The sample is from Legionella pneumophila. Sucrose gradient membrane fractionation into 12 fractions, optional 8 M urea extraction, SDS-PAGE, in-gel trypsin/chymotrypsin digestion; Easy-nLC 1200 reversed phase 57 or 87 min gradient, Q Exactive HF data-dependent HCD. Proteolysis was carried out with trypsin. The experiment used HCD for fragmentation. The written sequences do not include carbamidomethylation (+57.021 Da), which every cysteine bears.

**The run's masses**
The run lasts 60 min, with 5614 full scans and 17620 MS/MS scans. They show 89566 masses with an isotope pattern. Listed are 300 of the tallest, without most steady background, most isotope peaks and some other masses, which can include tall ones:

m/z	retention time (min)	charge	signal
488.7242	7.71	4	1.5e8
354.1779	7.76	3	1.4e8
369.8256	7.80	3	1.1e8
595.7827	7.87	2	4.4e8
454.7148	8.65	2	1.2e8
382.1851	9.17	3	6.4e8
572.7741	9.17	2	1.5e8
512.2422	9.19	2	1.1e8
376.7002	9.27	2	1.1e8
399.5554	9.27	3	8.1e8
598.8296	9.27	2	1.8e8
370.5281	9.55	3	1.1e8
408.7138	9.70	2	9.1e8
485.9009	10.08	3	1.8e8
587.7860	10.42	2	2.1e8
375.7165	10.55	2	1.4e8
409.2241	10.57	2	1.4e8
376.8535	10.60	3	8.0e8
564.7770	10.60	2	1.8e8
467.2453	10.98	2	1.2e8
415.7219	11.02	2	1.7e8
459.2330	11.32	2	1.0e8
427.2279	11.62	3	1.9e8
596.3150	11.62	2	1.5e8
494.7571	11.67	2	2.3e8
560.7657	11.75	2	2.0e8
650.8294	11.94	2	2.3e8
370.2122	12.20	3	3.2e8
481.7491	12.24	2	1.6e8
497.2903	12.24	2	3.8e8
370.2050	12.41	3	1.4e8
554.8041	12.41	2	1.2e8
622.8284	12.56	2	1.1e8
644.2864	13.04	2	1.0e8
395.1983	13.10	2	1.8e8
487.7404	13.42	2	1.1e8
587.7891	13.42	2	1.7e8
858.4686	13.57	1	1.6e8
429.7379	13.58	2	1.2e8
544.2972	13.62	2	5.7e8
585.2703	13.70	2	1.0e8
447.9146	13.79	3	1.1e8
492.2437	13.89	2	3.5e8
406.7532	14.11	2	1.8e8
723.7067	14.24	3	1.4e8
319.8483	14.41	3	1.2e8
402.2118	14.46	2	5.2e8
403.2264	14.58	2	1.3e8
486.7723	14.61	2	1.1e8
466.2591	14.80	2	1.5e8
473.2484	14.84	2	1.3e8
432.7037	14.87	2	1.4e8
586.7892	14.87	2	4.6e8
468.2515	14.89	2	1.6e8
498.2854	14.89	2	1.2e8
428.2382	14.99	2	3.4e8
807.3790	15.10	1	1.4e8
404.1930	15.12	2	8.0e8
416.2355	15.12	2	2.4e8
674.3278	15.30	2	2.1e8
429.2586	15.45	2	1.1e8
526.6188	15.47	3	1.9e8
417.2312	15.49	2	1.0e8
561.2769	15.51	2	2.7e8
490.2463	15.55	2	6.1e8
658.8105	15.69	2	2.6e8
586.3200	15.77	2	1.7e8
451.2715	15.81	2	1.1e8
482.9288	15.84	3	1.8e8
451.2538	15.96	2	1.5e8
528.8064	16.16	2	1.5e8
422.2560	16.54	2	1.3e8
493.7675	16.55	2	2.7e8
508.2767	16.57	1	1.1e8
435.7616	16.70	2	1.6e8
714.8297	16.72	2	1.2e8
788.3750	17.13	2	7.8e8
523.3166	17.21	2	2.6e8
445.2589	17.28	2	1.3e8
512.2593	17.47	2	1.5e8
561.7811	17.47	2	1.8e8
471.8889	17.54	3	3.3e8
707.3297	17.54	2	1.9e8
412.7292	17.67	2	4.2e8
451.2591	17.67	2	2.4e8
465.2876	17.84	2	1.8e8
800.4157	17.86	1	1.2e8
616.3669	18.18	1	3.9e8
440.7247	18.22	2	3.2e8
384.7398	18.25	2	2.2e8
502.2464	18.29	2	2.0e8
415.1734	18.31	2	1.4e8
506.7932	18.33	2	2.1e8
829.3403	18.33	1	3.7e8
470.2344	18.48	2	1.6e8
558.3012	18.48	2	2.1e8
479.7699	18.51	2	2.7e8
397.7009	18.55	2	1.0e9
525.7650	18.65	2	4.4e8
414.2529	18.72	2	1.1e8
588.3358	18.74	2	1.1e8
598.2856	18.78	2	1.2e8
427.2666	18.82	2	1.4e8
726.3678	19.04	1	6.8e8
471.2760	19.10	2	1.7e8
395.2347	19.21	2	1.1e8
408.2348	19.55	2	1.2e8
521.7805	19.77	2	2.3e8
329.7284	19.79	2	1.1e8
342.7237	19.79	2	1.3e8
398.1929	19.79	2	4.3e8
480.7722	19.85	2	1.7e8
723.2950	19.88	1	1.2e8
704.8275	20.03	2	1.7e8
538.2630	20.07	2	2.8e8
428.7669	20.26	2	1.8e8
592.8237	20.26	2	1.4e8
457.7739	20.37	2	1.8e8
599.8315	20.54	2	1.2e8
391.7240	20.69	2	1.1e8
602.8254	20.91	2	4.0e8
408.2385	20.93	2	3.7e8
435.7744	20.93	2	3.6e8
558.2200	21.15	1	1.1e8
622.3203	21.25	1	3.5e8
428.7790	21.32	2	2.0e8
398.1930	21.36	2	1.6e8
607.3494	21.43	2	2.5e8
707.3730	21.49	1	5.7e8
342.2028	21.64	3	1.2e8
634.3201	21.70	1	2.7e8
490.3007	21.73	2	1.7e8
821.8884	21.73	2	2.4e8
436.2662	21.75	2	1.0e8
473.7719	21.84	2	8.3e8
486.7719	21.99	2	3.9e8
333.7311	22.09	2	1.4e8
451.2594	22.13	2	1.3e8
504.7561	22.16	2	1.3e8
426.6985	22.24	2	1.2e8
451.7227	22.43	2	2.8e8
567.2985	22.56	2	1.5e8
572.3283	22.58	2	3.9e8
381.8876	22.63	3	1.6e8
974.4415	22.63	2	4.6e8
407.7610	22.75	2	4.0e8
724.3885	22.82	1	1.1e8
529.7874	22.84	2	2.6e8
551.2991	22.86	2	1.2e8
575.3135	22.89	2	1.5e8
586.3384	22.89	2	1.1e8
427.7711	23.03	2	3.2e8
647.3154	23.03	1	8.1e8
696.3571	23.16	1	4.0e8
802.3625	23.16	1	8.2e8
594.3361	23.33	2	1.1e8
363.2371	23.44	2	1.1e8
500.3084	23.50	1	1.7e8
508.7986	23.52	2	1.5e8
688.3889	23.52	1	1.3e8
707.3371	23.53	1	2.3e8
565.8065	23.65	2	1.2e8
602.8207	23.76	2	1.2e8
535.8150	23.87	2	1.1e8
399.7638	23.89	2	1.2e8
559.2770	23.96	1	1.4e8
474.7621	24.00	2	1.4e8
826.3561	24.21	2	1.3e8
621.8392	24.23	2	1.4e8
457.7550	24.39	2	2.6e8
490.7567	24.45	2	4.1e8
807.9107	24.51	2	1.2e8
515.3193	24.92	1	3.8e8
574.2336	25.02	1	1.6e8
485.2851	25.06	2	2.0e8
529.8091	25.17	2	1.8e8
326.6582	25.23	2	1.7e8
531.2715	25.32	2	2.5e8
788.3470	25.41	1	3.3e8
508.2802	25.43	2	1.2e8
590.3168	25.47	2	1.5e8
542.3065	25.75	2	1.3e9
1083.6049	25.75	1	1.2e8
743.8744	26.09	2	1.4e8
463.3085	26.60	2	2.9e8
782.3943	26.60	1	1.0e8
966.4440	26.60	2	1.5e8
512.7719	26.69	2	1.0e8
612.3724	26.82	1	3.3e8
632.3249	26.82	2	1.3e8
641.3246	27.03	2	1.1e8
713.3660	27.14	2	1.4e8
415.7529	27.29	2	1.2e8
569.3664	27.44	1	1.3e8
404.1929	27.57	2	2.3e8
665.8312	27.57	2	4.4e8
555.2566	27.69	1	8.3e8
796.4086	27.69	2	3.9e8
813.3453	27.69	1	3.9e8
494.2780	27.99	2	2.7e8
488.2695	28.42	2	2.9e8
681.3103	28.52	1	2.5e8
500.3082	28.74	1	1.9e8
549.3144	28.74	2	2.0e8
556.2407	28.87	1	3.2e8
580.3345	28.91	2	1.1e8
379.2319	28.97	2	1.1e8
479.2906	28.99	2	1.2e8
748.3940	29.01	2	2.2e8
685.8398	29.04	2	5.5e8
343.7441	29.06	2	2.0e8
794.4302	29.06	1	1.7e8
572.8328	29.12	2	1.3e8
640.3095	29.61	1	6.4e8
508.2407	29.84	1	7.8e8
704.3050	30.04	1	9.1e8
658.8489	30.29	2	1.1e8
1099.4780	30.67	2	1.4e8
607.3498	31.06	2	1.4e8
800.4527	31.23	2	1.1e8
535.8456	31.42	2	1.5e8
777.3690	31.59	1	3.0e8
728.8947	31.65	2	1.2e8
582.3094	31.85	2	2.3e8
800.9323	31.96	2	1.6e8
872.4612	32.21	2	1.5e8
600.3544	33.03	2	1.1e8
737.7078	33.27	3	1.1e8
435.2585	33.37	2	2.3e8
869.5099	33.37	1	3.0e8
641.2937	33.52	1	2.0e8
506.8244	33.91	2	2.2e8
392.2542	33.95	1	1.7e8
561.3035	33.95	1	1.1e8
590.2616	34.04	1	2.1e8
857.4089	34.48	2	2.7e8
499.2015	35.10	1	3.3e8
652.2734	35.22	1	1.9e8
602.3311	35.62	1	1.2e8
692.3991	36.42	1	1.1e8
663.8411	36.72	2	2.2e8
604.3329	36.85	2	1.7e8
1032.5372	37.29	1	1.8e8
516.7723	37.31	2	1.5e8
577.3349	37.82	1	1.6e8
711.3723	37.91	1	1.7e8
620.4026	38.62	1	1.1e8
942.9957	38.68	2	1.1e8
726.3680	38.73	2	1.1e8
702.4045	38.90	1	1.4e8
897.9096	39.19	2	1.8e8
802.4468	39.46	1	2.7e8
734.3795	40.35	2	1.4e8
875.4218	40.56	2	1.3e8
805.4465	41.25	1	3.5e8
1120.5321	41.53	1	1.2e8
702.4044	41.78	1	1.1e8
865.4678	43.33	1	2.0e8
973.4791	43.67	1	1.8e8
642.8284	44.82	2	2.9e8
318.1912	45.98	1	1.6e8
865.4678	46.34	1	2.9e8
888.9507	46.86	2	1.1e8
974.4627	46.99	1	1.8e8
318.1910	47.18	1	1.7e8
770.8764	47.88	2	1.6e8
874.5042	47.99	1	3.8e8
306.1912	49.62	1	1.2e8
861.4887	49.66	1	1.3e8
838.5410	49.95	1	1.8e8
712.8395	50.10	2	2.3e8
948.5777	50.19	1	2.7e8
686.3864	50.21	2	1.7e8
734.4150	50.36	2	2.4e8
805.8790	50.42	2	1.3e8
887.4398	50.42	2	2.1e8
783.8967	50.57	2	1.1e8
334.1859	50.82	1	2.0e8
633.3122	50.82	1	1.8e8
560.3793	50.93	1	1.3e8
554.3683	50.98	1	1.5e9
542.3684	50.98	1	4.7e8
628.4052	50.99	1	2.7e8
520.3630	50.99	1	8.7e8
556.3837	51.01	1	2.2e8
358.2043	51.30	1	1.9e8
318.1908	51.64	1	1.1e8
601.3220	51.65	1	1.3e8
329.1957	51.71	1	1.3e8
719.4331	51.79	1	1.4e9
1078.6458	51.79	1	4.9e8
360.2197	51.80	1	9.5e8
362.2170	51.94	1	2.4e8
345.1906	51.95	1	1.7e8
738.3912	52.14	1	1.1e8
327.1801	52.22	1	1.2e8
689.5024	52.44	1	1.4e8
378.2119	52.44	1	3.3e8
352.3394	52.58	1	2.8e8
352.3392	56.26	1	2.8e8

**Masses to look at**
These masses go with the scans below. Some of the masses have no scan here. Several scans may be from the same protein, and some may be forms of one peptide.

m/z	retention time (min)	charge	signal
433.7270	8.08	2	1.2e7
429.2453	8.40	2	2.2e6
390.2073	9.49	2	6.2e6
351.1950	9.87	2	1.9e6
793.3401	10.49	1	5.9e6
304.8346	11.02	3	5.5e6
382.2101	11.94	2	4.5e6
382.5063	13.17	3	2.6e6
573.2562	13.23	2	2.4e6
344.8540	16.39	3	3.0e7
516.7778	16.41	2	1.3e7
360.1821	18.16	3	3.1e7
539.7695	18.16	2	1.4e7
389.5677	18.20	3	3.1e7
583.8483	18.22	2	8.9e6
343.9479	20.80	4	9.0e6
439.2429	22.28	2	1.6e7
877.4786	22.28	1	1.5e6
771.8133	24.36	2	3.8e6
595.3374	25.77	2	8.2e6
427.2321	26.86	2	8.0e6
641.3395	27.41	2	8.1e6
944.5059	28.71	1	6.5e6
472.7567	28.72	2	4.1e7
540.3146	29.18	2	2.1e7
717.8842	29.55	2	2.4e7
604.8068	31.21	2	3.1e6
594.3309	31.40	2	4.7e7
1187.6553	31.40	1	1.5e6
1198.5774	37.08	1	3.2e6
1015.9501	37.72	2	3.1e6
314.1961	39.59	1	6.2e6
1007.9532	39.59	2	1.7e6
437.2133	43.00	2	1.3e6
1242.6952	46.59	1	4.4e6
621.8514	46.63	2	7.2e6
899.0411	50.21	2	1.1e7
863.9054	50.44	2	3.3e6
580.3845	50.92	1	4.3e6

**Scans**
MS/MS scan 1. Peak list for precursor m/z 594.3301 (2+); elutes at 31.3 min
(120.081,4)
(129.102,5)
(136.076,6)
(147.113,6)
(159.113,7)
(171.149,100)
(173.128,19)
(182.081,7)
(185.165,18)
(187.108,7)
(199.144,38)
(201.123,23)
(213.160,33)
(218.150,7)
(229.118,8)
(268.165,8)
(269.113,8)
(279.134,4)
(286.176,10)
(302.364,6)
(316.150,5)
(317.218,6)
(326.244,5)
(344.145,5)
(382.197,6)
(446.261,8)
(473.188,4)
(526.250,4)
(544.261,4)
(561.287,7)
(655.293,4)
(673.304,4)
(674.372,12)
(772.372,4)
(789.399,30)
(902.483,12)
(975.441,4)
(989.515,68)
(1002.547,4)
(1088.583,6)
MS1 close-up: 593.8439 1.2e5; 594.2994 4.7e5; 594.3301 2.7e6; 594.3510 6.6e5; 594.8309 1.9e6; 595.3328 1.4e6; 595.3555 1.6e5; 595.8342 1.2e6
Matches:
- VVSLDLDEVAK: near certain, 99%
From: DotO (dotO, O54567)
Peak labels:
147.113,y1
218.150,y2
317.218,y3
446.261,y4
561.287,y5
674.372,y6
789.399,y7
902.483,y8
989.515,y9
1088.583,y10
199.144,b2
286.176,b3
129.102,y1-H2O
201.123,y2-NH3
544.261,y5-NH3
772.372,y7-NH3
268.165,b3-H2O
171.149,a2
159.113,int VS-CO
187.108,int VS
229.118,int LD
316.150,int SLD
344.145,int DLD
473.188,int DLDE

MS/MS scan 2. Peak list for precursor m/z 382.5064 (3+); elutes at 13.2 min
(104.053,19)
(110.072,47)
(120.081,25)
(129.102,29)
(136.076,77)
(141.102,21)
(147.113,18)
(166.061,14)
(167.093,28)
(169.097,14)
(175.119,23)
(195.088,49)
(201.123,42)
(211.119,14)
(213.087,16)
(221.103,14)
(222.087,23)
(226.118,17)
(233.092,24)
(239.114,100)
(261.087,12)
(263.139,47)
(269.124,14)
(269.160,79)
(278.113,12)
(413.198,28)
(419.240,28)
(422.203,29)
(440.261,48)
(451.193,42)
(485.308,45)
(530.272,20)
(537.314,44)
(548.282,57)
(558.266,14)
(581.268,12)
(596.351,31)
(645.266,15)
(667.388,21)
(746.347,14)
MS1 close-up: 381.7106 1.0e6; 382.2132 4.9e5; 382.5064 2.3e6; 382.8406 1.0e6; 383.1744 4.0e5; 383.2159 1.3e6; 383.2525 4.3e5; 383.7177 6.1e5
Matches:
- THPDM[Oxidation]ERPF: near certain, 99%
From: Amino acid permease (O6C86_11320, A0AAP3HE55)
Peak labels:
263.139,y2
419.240,y3
548.282,y4
239.114,b2
451.193,b4
530.272,y4-H2O
746.347,y6-CH4SO
221.103,b2-H2O
211.119,a2
645.266,int PDM[Oxidation]ER
104.053,immonium M
110.072,immonium H
120.081,immonium F

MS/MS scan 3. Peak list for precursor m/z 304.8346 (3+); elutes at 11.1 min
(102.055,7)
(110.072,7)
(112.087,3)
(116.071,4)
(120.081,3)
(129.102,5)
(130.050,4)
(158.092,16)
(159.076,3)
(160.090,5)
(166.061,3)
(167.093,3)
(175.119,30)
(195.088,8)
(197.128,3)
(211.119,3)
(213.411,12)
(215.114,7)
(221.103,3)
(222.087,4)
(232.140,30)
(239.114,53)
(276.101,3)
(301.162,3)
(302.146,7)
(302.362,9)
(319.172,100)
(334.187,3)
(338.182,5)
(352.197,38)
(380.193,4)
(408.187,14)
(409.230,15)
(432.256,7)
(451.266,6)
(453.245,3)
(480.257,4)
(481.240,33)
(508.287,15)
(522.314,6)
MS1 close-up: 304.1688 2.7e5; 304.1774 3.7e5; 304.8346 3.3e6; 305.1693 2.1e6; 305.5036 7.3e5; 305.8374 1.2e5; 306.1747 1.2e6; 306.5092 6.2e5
Matches: unknown

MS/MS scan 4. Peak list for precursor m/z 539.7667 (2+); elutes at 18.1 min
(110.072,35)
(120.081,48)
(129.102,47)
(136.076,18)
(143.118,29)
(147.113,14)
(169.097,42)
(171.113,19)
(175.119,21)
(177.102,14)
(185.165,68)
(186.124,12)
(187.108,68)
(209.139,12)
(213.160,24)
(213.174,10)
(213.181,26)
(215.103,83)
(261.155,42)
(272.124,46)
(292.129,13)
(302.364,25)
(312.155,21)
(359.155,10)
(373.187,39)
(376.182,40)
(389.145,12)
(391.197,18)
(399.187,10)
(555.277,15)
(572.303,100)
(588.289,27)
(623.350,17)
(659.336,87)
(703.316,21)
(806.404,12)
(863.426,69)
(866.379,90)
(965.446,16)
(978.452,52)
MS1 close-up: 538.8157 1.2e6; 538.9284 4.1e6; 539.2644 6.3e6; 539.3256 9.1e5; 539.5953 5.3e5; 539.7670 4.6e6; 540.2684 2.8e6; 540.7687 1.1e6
Matches:
- IVYDEFHR: very likely, 90%
From: DotO (dotO, O54567)
Peak labels:
175.119,y1
588.289,y4
703.316,y5
866.379,y6
965.446,y7
213.160,b2
185.165,a2
110.072,immonium H
120.081,immonium F
136.076,immonium Y

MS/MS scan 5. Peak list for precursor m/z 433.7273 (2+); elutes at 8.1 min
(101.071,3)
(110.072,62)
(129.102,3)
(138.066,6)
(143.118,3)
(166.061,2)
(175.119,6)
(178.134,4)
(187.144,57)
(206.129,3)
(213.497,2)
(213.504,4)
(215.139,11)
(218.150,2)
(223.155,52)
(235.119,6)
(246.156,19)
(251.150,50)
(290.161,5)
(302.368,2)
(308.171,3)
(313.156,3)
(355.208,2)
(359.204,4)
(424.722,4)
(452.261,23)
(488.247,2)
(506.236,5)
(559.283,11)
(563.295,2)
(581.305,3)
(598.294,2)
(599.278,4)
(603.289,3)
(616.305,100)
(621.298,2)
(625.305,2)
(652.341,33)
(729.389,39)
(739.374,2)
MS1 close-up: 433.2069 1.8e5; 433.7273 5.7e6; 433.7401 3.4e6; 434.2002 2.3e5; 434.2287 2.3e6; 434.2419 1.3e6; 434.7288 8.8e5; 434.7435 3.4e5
Matches:
- HLGPSEAR: near certain, 99%
From: DotO (dotO, O54567)
Peak labels:
175.119,y1
246.156,y2
559.283,y5
616.305,y6
729.389,y7
251.150,b2
308.171,b3
621.298,b6
598.294,y6-H2O
599.278,y6-NH3
290.161,b3-H2O
603.289,b6-H2O
223.155,a2
424.722,precursor-H2O²⁺
110.072,immonium H
Apparently also in the isolation window: TLAEPHAK [z=2] - b2 215.139, y2 218.150, y3 355.208, y4 452.261, y5 581.305, y6 652.341

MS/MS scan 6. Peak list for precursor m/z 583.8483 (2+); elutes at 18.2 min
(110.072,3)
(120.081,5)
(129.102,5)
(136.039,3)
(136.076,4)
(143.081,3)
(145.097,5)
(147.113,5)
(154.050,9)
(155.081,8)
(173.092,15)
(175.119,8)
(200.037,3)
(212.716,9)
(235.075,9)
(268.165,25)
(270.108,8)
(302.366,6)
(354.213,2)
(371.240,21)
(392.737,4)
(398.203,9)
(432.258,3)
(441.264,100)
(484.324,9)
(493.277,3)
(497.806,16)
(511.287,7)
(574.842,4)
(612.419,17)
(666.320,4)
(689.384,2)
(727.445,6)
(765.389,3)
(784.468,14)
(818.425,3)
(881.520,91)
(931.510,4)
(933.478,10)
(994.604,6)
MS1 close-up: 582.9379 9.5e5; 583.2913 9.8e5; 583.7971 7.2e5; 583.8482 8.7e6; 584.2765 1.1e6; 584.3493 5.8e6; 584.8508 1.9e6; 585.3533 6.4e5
Matches:
- ATLPGDKIPVR: near certain, 99%
From: DotO (dotO, O54567)
Peak labels:
175.119,y1
371.240,y3
484.324,y4
612.419,y5
727.445,y6
784.468,y7
392.737,y7²⁺
881.520,y8
441.264,y8²⁺
994.604,y9
497.806,y9²⁺
173.092,b2
354.213,y3-NH3
432.258,y8-H2O²⁺
155.081,b2-H2O
268.165,b3-H2O
145.097,a2
574.842,precursor-H2O²⁺
270.108,int PGD
398.203,int PGDK
511.287,int PGDKI

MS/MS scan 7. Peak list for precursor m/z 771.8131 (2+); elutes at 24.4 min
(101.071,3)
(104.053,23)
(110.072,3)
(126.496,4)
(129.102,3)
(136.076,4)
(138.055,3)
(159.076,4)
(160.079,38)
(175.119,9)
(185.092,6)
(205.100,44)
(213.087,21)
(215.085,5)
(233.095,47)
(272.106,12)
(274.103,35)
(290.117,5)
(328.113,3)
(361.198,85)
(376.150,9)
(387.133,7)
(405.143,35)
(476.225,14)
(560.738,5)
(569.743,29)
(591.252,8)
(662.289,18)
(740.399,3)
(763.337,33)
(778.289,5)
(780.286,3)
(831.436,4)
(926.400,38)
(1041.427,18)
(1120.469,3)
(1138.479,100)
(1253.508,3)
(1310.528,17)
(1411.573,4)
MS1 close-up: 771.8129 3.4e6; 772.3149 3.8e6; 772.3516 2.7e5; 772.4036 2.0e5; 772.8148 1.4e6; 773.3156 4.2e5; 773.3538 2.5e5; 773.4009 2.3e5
Matches:
- MTGDPDYTADDWR: near certain, 99%
From: DotO (dotO, O54567)
Peak labels:
175.119,y1
361.198,y2
476.225,y3
591.252,y4
662.289,y5
763.337,y6
926.400,y7
1041.427,y8
1138.479,y9
569.743,y9²⁺
1253.508,y10
1310.528,y11
1411.573,y12
233.095,b2
290.117,b3
405.143,b4
780.286,b7
1120.469,y9-H2O
560.738,y9-H2O²⁺
215.085,b2-H2O
272.106,b3-H2O
387.133,b4-H2O
205.100,a2
159.076,int TG
185.092,int DP-CO
213.087,int DP
274.103,int TGD
328.113,int DPD
376.150,int PDY
104.053,immonium M
136.076,immonium Y

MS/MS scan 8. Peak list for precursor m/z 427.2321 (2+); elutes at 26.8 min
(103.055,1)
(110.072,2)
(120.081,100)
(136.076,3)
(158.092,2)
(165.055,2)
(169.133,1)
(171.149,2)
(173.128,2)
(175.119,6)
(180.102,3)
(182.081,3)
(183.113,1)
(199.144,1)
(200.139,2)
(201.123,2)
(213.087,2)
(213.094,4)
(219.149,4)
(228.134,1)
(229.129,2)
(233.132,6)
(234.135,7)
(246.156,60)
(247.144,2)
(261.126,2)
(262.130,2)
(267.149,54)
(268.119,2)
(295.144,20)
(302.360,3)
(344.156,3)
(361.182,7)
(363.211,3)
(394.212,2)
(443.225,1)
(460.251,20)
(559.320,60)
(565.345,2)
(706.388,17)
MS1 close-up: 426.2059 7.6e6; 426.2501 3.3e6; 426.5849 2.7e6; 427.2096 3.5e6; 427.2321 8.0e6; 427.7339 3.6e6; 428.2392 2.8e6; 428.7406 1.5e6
Matches:
- FFVVDAR: near certain, 99%
From: IcmT protein (icmT, Q6QFJ7)
Peak labels:
175.119,y1
246.156,y2
361.182,y3
460.251,y4
559.320,y5
706.388,y6
295.144,b2
394.212,b3
158.092,y1-NH3
229.129,y2-NH3
344.156,y3-NH3
443.225,y4-NH3
267.149,a2
171.149,int VV-CO
199.144,int VV
219.149,int FV-CO
247.144,int FV
120.081,immonium F

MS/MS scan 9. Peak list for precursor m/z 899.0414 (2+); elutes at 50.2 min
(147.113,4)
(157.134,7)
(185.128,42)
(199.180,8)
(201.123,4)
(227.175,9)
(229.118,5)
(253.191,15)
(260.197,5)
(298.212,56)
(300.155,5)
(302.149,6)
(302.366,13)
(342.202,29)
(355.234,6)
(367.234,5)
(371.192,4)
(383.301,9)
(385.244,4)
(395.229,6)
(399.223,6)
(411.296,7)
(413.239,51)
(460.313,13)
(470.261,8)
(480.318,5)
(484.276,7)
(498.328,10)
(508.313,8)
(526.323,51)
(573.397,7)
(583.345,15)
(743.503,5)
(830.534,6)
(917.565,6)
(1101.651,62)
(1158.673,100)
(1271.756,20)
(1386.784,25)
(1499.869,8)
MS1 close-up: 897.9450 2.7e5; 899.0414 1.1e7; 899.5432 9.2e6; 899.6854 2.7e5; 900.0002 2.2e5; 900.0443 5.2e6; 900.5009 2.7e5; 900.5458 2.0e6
Matches:
- IAIIDIGPSSSGLISLLK: near certain, 99%
From: DotO (dotO, O54567)
Peak labels:
147.113,y1
260.197,y2
460.313,y4
573.397,y5
743.503,y7
830.534,y8
917.565,y9
1101.651,y11
1158.673,y12
1271.756,y13
1386.784,y14
1499.869,y15
185.128,b2
298.212,b3
411.296,b4
526.323,b5
508.313,b5-H2O
157.134,a2
383.301,a4
498.328,a5
199.180,int II-CO
201.123,int IS
227.175,int II
229.118,int ID
342.202,int IID
399.223,int IDIG
413.239,int AIID

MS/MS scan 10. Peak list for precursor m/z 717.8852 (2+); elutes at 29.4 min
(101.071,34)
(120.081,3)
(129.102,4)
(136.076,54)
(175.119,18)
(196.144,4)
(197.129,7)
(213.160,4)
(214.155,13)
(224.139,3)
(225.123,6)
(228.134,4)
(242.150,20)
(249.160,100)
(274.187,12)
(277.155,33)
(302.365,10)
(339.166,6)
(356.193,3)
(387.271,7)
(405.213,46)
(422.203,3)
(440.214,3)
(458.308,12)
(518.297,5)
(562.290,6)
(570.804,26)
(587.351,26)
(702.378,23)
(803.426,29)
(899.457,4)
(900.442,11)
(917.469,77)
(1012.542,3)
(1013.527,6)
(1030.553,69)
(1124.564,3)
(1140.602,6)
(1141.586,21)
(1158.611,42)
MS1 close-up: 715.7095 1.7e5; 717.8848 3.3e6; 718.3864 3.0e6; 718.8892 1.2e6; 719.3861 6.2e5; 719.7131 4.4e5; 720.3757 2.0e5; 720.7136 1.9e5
Matches:
- YIQLNTDEAIVR: near certain, 99%
From: DotO (dotO, O54567)
Peak labels:
175.119,y1
274.187,y2
387.271,y3
458.308,y4
587.351,y5
702.378,y6
803.426,y7
917.469,y8
1030.553,y9
1158.611,y10
277.155,b2
405.213,b3
518.297,b4
899.457,y8-H2O
900.442,y8-NH3
1012.542,y9-H2O
1013.527,y9-NH3
1140.602,y10-H2O
1141.586,y10-NH3
570.804,y10-H2O²⁺
249.160,a2
213.160,int IV
214.155,int IQ-CO
228.134,int LN
242.150,int IQ
356.193,int QLN
101.071,immonium Q
136.076,immonium Y

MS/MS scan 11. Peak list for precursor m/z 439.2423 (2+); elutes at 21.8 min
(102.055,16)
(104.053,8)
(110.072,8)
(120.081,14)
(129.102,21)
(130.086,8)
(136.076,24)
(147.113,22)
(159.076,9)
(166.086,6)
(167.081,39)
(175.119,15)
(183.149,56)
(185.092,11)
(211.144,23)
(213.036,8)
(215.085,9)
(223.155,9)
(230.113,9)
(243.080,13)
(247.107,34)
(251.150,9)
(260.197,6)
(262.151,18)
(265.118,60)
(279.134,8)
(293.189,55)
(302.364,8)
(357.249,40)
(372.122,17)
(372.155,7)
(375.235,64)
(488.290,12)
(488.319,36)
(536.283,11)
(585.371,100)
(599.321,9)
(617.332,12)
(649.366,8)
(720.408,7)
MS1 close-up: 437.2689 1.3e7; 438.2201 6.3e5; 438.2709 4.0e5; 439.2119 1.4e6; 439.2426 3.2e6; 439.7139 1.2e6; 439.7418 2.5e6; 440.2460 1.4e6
Matches:
- EYPILSR: very likely, 90%
From: DotO (dotO, O54567)
Peak labels:
175.119,y1
262.151,y2
375.235,y3
488.319,y4
585.371,y5
293.189,y5²⁺
372.155,b3-H2O
102.055,a1
265.118,a2
183.149,int PI-CO
211.144,int PI
136.076,immonium Y

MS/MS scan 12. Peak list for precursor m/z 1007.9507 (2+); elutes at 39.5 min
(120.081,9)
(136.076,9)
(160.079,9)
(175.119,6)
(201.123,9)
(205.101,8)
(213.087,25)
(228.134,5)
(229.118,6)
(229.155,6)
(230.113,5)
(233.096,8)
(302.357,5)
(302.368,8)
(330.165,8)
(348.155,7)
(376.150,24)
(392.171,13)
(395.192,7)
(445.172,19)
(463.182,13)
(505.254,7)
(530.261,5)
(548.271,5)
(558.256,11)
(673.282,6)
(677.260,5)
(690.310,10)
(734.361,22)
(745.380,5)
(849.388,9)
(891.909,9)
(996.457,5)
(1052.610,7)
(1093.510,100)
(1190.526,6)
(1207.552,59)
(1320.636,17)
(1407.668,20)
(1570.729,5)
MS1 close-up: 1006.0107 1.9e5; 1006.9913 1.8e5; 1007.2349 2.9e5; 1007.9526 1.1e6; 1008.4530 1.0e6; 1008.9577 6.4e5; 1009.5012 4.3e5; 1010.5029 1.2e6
Matches:
- MTPDYSINPFDTQLGCR: near certain, 99%
From: DotO (dotO, O54567)
Peak labels:
175.119,y1
392.171,y3
505.254,y4
734.361,y6
849.388,y7
996.457,y8
1093.510,y9
1207.552,y10
1320.636,y11
1407.668,y12
1570.729,y13
891.909,y15²⁺
233.096,b2
445.172,b4
1190.526,y10-NH3
677.260,b6-H2O
205.101,a2
201.123,int SI
213.087,int PD
228.134,int IN
230.113,int TQ
376.150,int PDY
463.182,int PDYS
690.310,int PDYSIN
120.081,immonium F
136.076,immonium Y

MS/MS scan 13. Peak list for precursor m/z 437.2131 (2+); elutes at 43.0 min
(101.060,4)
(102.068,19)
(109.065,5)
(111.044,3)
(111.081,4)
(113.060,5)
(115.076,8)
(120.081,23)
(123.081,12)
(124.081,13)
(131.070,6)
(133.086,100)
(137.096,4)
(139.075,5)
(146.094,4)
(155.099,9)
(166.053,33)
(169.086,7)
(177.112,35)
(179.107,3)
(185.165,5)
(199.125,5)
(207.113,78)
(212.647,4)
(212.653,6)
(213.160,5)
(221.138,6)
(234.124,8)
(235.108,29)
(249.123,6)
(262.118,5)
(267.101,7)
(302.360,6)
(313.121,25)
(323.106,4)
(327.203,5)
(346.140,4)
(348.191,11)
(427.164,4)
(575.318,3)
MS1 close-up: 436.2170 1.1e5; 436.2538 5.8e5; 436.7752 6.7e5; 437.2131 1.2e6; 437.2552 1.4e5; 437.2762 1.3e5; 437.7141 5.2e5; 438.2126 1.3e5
Matches:
- SFLVNFM[Oxidation]: near certain, 98%
From: DotO (dotO, O54567)
Peak labels:
166.053,y1
313.121,y2
427.164,y3
235.108,b2
348.191,b3
249.123,y2-CH4SO
575.318,y5-CH4SO
207.113,a2
327.203,int LVN
120.081,immonium F

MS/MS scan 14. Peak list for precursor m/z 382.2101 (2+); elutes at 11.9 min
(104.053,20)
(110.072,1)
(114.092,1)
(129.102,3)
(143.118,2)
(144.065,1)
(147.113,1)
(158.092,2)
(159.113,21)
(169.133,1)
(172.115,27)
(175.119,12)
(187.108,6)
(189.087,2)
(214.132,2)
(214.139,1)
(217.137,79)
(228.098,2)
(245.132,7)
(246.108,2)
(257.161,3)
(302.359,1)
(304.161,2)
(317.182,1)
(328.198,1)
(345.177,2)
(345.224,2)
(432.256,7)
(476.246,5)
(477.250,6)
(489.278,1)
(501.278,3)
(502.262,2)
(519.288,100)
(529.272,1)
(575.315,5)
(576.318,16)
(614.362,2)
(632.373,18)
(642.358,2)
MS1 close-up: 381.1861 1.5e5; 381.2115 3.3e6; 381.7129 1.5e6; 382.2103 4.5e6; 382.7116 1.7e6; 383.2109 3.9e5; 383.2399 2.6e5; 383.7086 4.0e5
Matches:
- MISSAVR: near certain, 99%
From: DotO (dotO, O54567)
Peak labels:
175.119,y1
345.224,y3
432.256,y4
519.288,y5
632.373,y6
245.132,b2
158.092,y1-NH3
257.161,y2-NH3
328.198,y3-NH3
501.278,y5-H2O
502.262,y5-NH3
614.362,y6-H2O
217.137,a2
228.098,int SSA-H2O
246.108,int SSA
345.177,int SSAV
104.053,immonium M

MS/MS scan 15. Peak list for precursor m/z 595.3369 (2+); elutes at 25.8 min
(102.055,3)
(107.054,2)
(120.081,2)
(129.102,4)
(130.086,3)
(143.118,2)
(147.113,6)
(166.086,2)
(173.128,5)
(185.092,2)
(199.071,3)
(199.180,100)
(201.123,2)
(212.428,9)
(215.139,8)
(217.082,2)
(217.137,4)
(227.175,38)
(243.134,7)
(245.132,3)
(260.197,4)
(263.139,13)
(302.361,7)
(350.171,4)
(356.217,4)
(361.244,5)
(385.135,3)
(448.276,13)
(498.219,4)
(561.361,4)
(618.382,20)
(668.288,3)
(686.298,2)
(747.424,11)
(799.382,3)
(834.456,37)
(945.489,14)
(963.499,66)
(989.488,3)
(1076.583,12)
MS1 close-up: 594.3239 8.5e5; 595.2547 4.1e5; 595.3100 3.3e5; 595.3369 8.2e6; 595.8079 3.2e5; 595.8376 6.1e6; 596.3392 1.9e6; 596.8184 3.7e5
Matches:
- LLESEGLSTIK: near certain, 99%
From: DotO (dotO, O54567)
Peak labels:
147.113,y1
260.197,y2
361.244,y3
448.276,y4
561.361,y5
618.382,y6
747.424,y7
834.456,y8
963.499,y9
1076.583,y10
227.175,b2
356.217,b3
129.102,y1-H2O
130.086,y1-NH3
945.489,y9-H2O
199.180,a2
173.128,int LS-CO
199.071,int ES-H2O
201.123,int LS
215.139,int TI
217.082,int ES
243.134,int LE
102.055,immonium E

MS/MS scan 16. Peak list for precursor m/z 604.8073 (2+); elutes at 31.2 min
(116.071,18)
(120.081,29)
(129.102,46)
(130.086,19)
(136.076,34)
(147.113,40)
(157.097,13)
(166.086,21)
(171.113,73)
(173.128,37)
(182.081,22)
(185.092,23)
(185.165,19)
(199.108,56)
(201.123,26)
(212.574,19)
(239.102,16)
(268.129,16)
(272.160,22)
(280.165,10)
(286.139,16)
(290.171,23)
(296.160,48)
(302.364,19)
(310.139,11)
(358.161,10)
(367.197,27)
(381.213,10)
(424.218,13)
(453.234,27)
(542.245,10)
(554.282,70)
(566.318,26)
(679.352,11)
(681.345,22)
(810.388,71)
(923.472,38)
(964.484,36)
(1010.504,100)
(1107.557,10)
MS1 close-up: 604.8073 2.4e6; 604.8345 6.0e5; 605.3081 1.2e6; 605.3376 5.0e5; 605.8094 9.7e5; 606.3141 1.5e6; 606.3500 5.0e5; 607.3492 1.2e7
Matches:
- TPSIEDLYE[Methyl]K: very likely, 90%
From: DotO (dotO, O54567)
Peak labels:
147.113,y1
290.171,y2
453.234,y3
566.318,y4
681.345,y5
810.388,y6
923.472,y7
1010.504,y8
1107.557,y9
554.282,y9²⁺
199.108,b2
286.139,b3
129.102,y1-H2O
130.086,y1-NH3
272.160,y2-H2O
268.129,b3-H2O
381.213,b4-H2O
171.113,a2
157.097,int PS-CO
173.128,int SI-CO
185.092,int PS
201.123,int SI
358.161,int IED
542.245,int PSIED
136.076,immonium Y

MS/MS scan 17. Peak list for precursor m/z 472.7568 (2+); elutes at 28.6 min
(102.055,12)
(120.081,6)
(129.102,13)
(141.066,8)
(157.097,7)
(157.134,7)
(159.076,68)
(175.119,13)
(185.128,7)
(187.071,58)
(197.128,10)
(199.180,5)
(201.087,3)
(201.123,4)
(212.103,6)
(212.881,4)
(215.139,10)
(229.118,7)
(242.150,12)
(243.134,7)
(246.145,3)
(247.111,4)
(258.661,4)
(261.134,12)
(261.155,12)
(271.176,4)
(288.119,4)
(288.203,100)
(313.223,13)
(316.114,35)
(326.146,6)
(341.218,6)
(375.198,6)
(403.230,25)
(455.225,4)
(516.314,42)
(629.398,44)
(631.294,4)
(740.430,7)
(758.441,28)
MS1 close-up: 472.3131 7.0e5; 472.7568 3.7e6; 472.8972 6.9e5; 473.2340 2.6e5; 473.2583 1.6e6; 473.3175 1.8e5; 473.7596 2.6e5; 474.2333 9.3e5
Matches:
- DAEIIDLR: near certain, 99%
From: DotO (dotO, O54567)
Peak labels:
175.119,y1
288.203,y2
403.230,y3
516.314,y4
258.661,y4²⁺
629.398,y5
758.441,y6
187.071,b2
316.114,b3
271.176,y2-NH3
740.430,y6-H2O
159.076,a2
288.119,a3
201.087,int AE
201.123,int ID-CO
215.139,int EI-CO
229.118,int ID
243.134,int EI
102.055,immonium E

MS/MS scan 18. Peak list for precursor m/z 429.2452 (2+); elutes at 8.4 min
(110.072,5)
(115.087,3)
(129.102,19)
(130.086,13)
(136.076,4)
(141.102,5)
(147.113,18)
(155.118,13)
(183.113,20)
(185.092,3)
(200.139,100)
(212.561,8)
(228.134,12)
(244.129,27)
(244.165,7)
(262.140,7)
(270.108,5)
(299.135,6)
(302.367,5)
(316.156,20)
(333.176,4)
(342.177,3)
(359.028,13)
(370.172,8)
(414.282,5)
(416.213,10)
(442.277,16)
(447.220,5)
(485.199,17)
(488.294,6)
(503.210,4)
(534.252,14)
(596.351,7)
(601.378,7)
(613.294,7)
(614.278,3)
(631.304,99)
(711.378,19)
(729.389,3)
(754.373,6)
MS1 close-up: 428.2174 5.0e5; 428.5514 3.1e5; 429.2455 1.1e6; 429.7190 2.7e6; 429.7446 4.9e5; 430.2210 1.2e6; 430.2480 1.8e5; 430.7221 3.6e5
Matches:
- RATLPGDK: toss-up, 60%
- another sequence or form: toss-up, 40%
From: DotO (dotO, O54567), if the peptide is right
Peak labels:
147.113,y1
262.140,y2
416.213,y4
442.277,b4
596.351,b6
711.378,b7
129.102,y1-H2O
130.086,y1-NH3
244.129,y2-H2O
414.282,a4
270.108,int PGD

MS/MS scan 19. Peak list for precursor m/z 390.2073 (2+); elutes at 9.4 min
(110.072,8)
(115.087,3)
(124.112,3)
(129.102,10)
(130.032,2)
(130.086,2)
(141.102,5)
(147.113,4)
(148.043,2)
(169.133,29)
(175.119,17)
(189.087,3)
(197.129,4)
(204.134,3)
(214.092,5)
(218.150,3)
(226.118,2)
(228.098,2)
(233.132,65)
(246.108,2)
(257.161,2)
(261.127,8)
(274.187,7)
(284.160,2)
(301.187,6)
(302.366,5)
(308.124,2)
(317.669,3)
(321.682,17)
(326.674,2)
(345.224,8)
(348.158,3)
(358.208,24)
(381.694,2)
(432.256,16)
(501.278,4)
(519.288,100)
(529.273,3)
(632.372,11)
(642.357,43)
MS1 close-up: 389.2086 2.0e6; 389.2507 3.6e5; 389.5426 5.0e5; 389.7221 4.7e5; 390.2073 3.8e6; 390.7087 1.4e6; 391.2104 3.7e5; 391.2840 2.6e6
Compared with scan 14, this peptide measures about 15.99 Da heavier. The peaks in common include that scan's y1, y3, y4, y5 and y6. Moved by the same mass: scan 14's b2 to 261.127.
Matches:
- M[Oxidation]ISSAVR: near certain, 99%
From: DotO (dotO, O54567)
Peak labels:
175.119,y1
274.187,y2
345.224,y3
432.256,y4
519.288,y5
632.372,y6
261.127,b2
348.158,b3
257.161,y2-NH3
501.278,y5-H2O
197.129,b2-CH4SO
284.160,b3-CH4SO
233.132,a2
358.208,precursor-CH4SO²⁺
381.694,precursor-NH3²⁺
228.098,int SSA-H2O
246.108,int SSA

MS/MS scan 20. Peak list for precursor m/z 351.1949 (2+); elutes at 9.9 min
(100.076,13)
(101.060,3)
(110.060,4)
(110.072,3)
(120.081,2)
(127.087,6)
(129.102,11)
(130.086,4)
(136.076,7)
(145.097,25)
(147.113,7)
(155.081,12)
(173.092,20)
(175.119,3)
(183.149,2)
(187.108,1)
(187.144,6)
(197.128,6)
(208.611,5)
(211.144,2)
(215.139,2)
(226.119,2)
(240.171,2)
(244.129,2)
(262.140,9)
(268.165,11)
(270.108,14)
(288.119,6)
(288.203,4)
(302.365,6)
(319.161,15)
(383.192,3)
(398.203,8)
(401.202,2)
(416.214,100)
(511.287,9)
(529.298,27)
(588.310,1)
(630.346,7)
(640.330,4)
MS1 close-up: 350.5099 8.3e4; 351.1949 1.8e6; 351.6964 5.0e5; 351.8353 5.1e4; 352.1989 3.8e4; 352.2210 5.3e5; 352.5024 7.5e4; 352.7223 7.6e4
Relative to scan 6, this peptide measures about 465.31 Da lighter. The peaks in common include that scan's b2. Shifted by that mass, divided by the ion's charge: that scan's y5 to 147.113 (y1 here), y6 to 262.140 (y2 here), y7 to 319.161 (y3 here), y8 to 416.214 (y4 here), y8²⁺ to 208.611 (y4²⁺ here).
Matches:
- ATLPGDK: near certain, 99%
From: DotO (dotO, O54567)
Peak labels:
147.113,y1
262.140,y2
319.161,y3
416.214,y4
208.611,y4²⁺
529.298,y5
630.346,y6
173.092,b2
129.102,y1-H2O
130.086,y1-NH3
244.129,y2-H2O
398.203,y4-H2O
511.287,y5-H2O
155.081,b2-H2O
268.165,b3-H2O
145.097,a2
183.149,int LP-CO
187.144,int TL-CO
197.128,int TL-H2O
211.144,int LP
215.139,int TL
270.108,int PGD
383.192,int LPGD

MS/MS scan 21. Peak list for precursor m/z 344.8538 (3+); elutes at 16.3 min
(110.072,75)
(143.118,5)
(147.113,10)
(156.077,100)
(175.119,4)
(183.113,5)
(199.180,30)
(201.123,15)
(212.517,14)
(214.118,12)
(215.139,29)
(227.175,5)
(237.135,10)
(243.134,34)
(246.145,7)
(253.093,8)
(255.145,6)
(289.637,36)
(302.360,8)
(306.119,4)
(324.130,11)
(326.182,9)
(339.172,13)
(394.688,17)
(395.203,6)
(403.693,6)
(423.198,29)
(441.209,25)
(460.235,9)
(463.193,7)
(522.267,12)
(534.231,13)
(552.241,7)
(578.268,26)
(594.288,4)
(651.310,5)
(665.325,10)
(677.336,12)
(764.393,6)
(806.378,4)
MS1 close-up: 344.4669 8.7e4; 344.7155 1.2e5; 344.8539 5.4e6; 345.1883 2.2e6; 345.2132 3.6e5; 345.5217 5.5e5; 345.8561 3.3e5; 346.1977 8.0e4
Matches:
- LLEVHDAVH: near certain, 99%
From: DotO (dotO, O54567)
Peak labels:
156.077,y1
255.145,y2
326.182,y3
441.209,y4
578.268,y5
289.637,y5²⁺
677.336,y6
339.172,y6²⁺
806.378,y7
403.693,y7²⁺
460.235,y8²⁺
227.175,b2
237.135,y2-H2O
423.198,y4-H2O
394.688,y7-H2O²⁺
199.180,a2
215.139,int LE-CO
243.134,int LE
253.093,int HD
324.130,int HDA
110.072,immonium H

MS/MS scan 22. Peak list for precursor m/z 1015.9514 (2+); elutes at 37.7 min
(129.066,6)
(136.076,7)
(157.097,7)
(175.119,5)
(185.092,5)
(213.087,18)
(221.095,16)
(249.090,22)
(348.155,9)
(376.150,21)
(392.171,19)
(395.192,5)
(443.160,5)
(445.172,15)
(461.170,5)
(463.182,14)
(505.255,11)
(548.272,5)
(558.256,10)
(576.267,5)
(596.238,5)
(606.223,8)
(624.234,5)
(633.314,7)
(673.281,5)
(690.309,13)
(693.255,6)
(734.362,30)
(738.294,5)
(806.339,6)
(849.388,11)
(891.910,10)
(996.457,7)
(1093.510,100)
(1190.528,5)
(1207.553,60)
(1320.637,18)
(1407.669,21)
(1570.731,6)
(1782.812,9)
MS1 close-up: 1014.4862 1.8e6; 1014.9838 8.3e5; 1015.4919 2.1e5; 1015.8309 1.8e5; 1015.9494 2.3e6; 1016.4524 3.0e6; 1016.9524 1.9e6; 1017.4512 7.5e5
Compared with scan 12, this peptide measures about 16.00 Da heavier. The peaks in common include that scan's y7, y8, y9, y10, y11, y12, y13 and y15²⁺. Moved by the same mass: that scan's b2 to 249.090, b4 to 461.170.
Matches:
- M[Oxidation]TPDYSINPFDTQLGCR: near certain, 99%
From: DotO (dotO, O54567)
Peak labels:
175.119,y1
392.171,y3
505.255,y4
633.314,y5
734.362,y6
849.388,y7
996.457,y8
1093.510,y9
1207.553,y10
1320.637,y11
1407.669,y12
1570.731,y13
1782.812,y15
891.910,y15²⁺
249.090,b2
461.170,b4
624.234,b5
1190.528,y10-NH3
185.092,b2-CH4SO
443.160,b4-H2O
606.223,b5-H2O
693.255,b6-H2O
806.339,b7-H2O
221.095,a2
596.238,a5
213.087,int PD
376.150,int PDY
463.182,int PDYS
576.267,int PDYSI
690.309,int PDYSIN
136.076,immonium Y

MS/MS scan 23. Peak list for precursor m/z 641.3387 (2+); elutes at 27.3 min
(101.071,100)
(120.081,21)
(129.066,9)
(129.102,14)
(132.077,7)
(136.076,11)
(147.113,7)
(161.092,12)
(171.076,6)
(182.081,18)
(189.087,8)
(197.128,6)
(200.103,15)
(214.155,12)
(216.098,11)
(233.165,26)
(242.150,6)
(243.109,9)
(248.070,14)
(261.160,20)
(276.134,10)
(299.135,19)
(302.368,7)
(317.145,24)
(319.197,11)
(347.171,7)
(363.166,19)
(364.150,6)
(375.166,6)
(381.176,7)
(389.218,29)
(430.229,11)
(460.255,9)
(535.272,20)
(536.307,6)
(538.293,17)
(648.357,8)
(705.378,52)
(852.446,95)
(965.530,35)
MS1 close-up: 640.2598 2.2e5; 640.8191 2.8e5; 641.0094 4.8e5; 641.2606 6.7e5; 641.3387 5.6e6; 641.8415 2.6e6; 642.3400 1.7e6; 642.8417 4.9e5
Matches:
- TSQIFGLSETAK: near certain, 99%
From: DotO (dotO, O54567)
Peak labels:
147.113,y1
319.197,y3
535.272,y5
648.357,y6
705.378,y7
852.446,y8
965.530,y9
189.087,b2
317.145,b3
430.229,b4
129.102,y1-H2O
538.293,y10-H2O²⁺
171.076,b2-H2O
299.135,b3-H2O
161.092,a2
214.155,int QI-CO
216.098,int SQ
233.165,int IF-CO
242.150,int QI
261.160,int IF
389.218,int QIF
101.071,immonium Q
120.081,immonium F

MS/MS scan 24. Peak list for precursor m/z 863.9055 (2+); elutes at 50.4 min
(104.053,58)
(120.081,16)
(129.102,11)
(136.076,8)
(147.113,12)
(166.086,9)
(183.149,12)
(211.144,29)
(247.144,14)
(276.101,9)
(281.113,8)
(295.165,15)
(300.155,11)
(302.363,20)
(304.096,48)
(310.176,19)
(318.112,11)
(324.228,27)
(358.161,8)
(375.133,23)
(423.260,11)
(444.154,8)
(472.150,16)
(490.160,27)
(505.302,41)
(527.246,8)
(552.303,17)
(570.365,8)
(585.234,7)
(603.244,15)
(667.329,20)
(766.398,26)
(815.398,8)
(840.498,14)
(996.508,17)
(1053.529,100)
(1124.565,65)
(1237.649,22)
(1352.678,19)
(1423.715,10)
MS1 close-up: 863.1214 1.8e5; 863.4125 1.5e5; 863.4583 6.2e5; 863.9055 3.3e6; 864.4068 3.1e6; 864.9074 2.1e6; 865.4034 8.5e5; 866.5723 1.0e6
Matches:
- DGMADLAGMVVDELYK: near certain, 99%
From: DotO (dotO, O54567)
Peak labels:
147.113,y1
310.176,y2
423.260,y3
552.303,y4
667.329,y5
766.398,y6
996.508,y8
1053.529,y9
1124.565,y10
1237.649,y11
1352.678,y12
1423.715,y13
304.096,b3
375.133,b4
490.160,b5
603.244,b6
129.102,y1-H2O
472.150,b5-H2O
585.234,b6-H2O
276.101,a3
300.155,int ADL
318.112,int MAD
358.161,int DEL
104.053,immonium M
136.076,immonium Y

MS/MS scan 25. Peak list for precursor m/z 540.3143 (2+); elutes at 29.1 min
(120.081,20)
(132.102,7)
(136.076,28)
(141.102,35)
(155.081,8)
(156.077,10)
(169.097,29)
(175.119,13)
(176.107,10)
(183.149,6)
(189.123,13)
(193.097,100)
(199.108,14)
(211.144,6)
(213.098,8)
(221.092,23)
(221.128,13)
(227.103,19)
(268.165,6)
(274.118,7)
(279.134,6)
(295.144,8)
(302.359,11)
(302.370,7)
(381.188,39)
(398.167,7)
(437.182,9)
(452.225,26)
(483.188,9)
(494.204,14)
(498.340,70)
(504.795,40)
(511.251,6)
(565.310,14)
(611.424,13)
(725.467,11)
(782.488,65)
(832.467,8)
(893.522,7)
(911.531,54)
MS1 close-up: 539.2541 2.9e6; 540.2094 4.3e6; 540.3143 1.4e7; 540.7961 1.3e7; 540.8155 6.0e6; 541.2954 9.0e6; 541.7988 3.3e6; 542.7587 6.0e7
Matches:
- APEGNIPLLR: near certain, 99%
From: DotO (dotO, O54567)
Peak labels:
175.119,y1
498.340,y4
611.424,y5
725.467,y6
782.488,y7
911.531,y8
504.795,y9²⁺
169.097,b2
893.522,y8-H2O
141.102,a2
183.149,int IP-CO
199.108,int PE-CO
211.144,int IP
227.103,int PE
398.167,int PEGN
511.251,int PEGNI

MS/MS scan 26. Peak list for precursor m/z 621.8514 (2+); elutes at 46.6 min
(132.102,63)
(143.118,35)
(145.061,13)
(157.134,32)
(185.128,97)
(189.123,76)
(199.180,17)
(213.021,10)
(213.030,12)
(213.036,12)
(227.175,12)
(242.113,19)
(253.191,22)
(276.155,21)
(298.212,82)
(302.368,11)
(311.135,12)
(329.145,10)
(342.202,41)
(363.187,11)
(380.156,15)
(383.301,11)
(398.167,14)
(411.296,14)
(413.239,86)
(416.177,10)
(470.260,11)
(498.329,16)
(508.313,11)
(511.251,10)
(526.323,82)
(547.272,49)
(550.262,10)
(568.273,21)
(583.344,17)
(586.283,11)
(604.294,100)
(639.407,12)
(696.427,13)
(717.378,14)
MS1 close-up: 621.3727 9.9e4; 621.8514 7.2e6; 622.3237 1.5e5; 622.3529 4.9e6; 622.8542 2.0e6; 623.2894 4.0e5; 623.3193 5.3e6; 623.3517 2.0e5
Relative to scan 9, the neutral mass is about 554.38 Da lighter. The peaks in common include scan 9's b2, b3, b4 and b5. Moved by the same mass: scan 9's y7 to 189.123 (y2 here), y8 to 276.155 (y3 here), y9 to 363.187 (y4 here), y11 to 547.272 (y6 here), y12 to 604.294 (y7 here).
Matches:
- IAIIDIGPSSSGL: near certain, 99%
From: DotO (dotO, O54567)
Peak labels:
132.102,y1
189.123,y2
276.155,y3
363.187,y4
547.272,y6
604.294,y7
717.378,y8
185.128,b2
298.212,b3
411.296,b4
526.323,b5
639.407,b6
696.427,b7
586.283,y7-H2O
508.313,b5-H2O
157.134,a2
383.301,a4
498.329,a5
145.061,int SG
199.180,int II-CO
227.175,int II
242.113,int GPS
329.145,int GPSS
342.202,int IID
413.239,int AIID
416.177,int PSSSG

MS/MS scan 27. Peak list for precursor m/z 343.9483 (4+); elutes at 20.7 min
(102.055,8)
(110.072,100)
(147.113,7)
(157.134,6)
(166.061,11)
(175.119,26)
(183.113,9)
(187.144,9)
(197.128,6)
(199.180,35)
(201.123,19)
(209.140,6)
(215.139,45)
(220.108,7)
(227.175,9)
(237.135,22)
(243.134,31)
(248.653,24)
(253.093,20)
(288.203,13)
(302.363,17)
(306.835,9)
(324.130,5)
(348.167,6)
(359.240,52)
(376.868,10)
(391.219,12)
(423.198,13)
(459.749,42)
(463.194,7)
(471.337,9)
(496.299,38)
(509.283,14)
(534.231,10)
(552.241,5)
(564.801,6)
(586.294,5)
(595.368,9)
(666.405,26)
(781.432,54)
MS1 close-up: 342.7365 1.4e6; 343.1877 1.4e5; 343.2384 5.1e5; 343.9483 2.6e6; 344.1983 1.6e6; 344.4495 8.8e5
Relative to scan 21, this peptide measures about 340.22 Da heavier. Recurring here: scan 21's b2. Shifted by that mass, divided by the ion's charge: that scan's y1 to 496.299 (y4 here), y2 to 595.368 (y5 here), y3 to 666.405 (y6 here), y4 to 781.432 (y7 here), y5²⁺ to 459.749 (y8²⁺ here).
Matches:
- LLEVHDAVHAIR: near certain, 99%
From: DotO (dotO, O54567)
Peak labels:
175.119,y1
288.203,y2
359.240,y3
496.299,y4
248.653,y4²⁺
595.368,y5
666.405,y6
781.432,y7
391.219,y7²⁺
459.749,y8²⁺
306.835,y8³⁺
509.283,y9²⁺
227.175,b2
564.801,y10-H2O²⁺
199.180,a2
209.140,int VH-CO
215.139,int LE-CO
237.135,int VH
243.134,int LE
253.093,int HD
324.130,int HDA
423.198,int VHDA
102.055,immonium E
110.072,immonium H

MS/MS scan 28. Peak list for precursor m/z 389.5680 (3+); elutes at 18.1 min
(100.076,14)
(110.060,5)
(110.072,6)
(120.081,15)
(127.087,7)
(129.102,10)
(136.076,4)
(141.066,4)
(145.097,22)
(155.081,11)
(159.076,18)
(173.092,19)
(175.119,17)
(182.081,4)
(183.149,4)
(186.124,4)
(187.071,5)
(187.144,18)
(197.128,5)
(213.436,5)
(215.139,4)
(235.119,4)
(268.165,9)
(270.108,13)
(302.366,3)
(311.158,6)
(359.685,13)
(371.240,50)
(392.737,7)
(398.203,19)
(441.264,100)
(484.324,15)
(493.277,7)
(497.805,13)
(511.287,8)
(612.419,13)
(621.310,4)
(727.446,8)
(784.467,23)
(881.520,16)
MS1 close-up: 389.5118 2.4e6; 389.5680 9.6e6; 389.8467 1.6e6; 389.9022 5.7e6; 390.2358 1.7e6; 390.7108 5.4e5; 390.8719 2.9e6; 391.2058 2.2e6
Same neutral mass as scan 6, at another charge and at about the same time. The peaks in common include that scan's y4, y5, y6, y7, y7²⁺, y8, y8²⁺ and y9²⁺.
Matches:
- ATLPGDKIPVR: near certain, 99%
From: DotO (dotO, O54567)
Peak labels:
175.119,y1
371.240,y3
186.124,y3²⁺
484.324,y4
612.419,y5
727.446,y6
784.467,y7
392.737,y7²⁺
881.520,y8
441.264,y8²⁺
497.805,y9²⁺
173.092,b2
155.081,b2-H2O
268.165,b3-H2O
145.097,a2
187.144,int TL-CO
197.128,int PV
215.139,int TL
270.108,int PGD
398.203,int PGDK
511.287,int PGDKI

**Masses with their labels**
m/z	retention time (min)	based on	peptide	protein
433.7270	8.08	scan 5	HLGPSEAR	dotO
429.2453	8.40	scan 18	RATLPGDK (uncertain)	dotO, if the peptide is right
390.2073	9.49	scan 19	M[Oxidation]ISSAVR	dotO
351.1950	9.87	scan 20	ATLPGDK	dotO
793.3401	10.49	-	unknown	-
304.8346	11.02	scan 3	unknown	-
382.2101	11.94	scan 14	MISSAVR	dotO
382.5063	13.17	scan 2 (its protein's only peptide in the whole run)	THPDM[Oxidation]ERPF	Amino acid permease (A0AAP3HE55) (rests on one peptide)
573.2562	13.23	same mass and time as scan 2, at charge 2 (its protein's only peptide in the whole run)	THPDM[Oxidation]ERPF	Amino acid permease (A0AAP3HE55) (rests on one peptide)
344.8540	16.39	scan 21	LLEVHDAVH	dotO
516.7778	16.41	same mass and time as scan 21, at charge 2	LLEVHDAVH	dotO
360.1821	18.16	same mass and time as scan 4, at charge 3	IVYDEFHR	dotO
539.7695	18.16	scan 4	IVYDEFHR	dotO
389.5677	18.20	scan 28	ATLPGDKIPVR	dotO
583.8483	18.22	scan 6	ATLPGDKIPVR	dotO
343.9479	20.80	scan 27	LLEVHDAVHAIR	dotO
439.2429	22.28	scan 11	EYPILSR	dotO
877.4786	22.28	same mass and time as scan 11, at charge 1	EYPILSR	dotO
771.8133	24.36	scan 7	MTGDPDYTADDWR	dotO
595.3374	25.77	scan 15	LLESEGLSTIK	dotO
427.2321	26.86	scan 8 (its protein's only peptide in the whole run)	FFVVDAR	icmT (rests on one peptide)
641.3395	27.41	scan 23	TSQIFGLSETAK	dotO
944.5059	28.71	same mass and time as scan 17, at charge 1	DAEIIDLR	dotO
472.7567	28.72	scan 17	DAEIIDLR	dotO
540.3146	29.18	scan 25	APEGNIPLLR	dotO
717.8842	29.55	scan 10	YIQLNTDEAIVR	dotO
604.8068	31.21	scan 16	TPSIEDLYE[Methyl]K	dotO
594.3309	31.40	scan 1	VVSLDLDEVAK	dotO
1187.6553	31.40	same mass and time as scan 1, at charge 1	VVSLDLDEVAK	dotO
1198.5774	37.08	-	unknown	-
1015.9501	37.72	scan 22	M[Oxidation]TPDYSINPFDTQLGCR	dotO
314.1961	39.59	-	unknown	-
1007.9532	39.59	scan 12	MTPDYSINPFDTQLGCR	dotO
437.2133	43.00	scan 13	SFLVNFM[Oxidation]	dotO
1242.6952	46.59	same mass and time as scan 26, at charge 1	IAIIDIGPSSSGL	dotO
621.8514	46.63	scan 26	IAIIDIGPSSSGL	dotO
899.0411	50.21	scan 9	IAIIDIGPSSSGLISLLK	dotO
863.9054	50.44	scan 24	DGMADLAGMVVDELYK	dotO
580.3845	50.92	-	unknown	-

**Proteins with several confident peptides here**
- Scans 1, 4, 5, 6, 7, 9, 10, 11, 12, 13, 14, 15, 16, 17, 19, 20, 21, 22, 23, 24, 25, 26, 27 and 28: 21 peptides of DotO (dotO, O54567). These scans cover residues 214-249, 274-281, 324-334, 362-373, 382-391, 518-535, 553-569, 577-583, 597-612, 684-693, 709-722, 733-743, 800-807, 867-878 and 938-945 of its 1009 residues. Scan 18 may belong here too.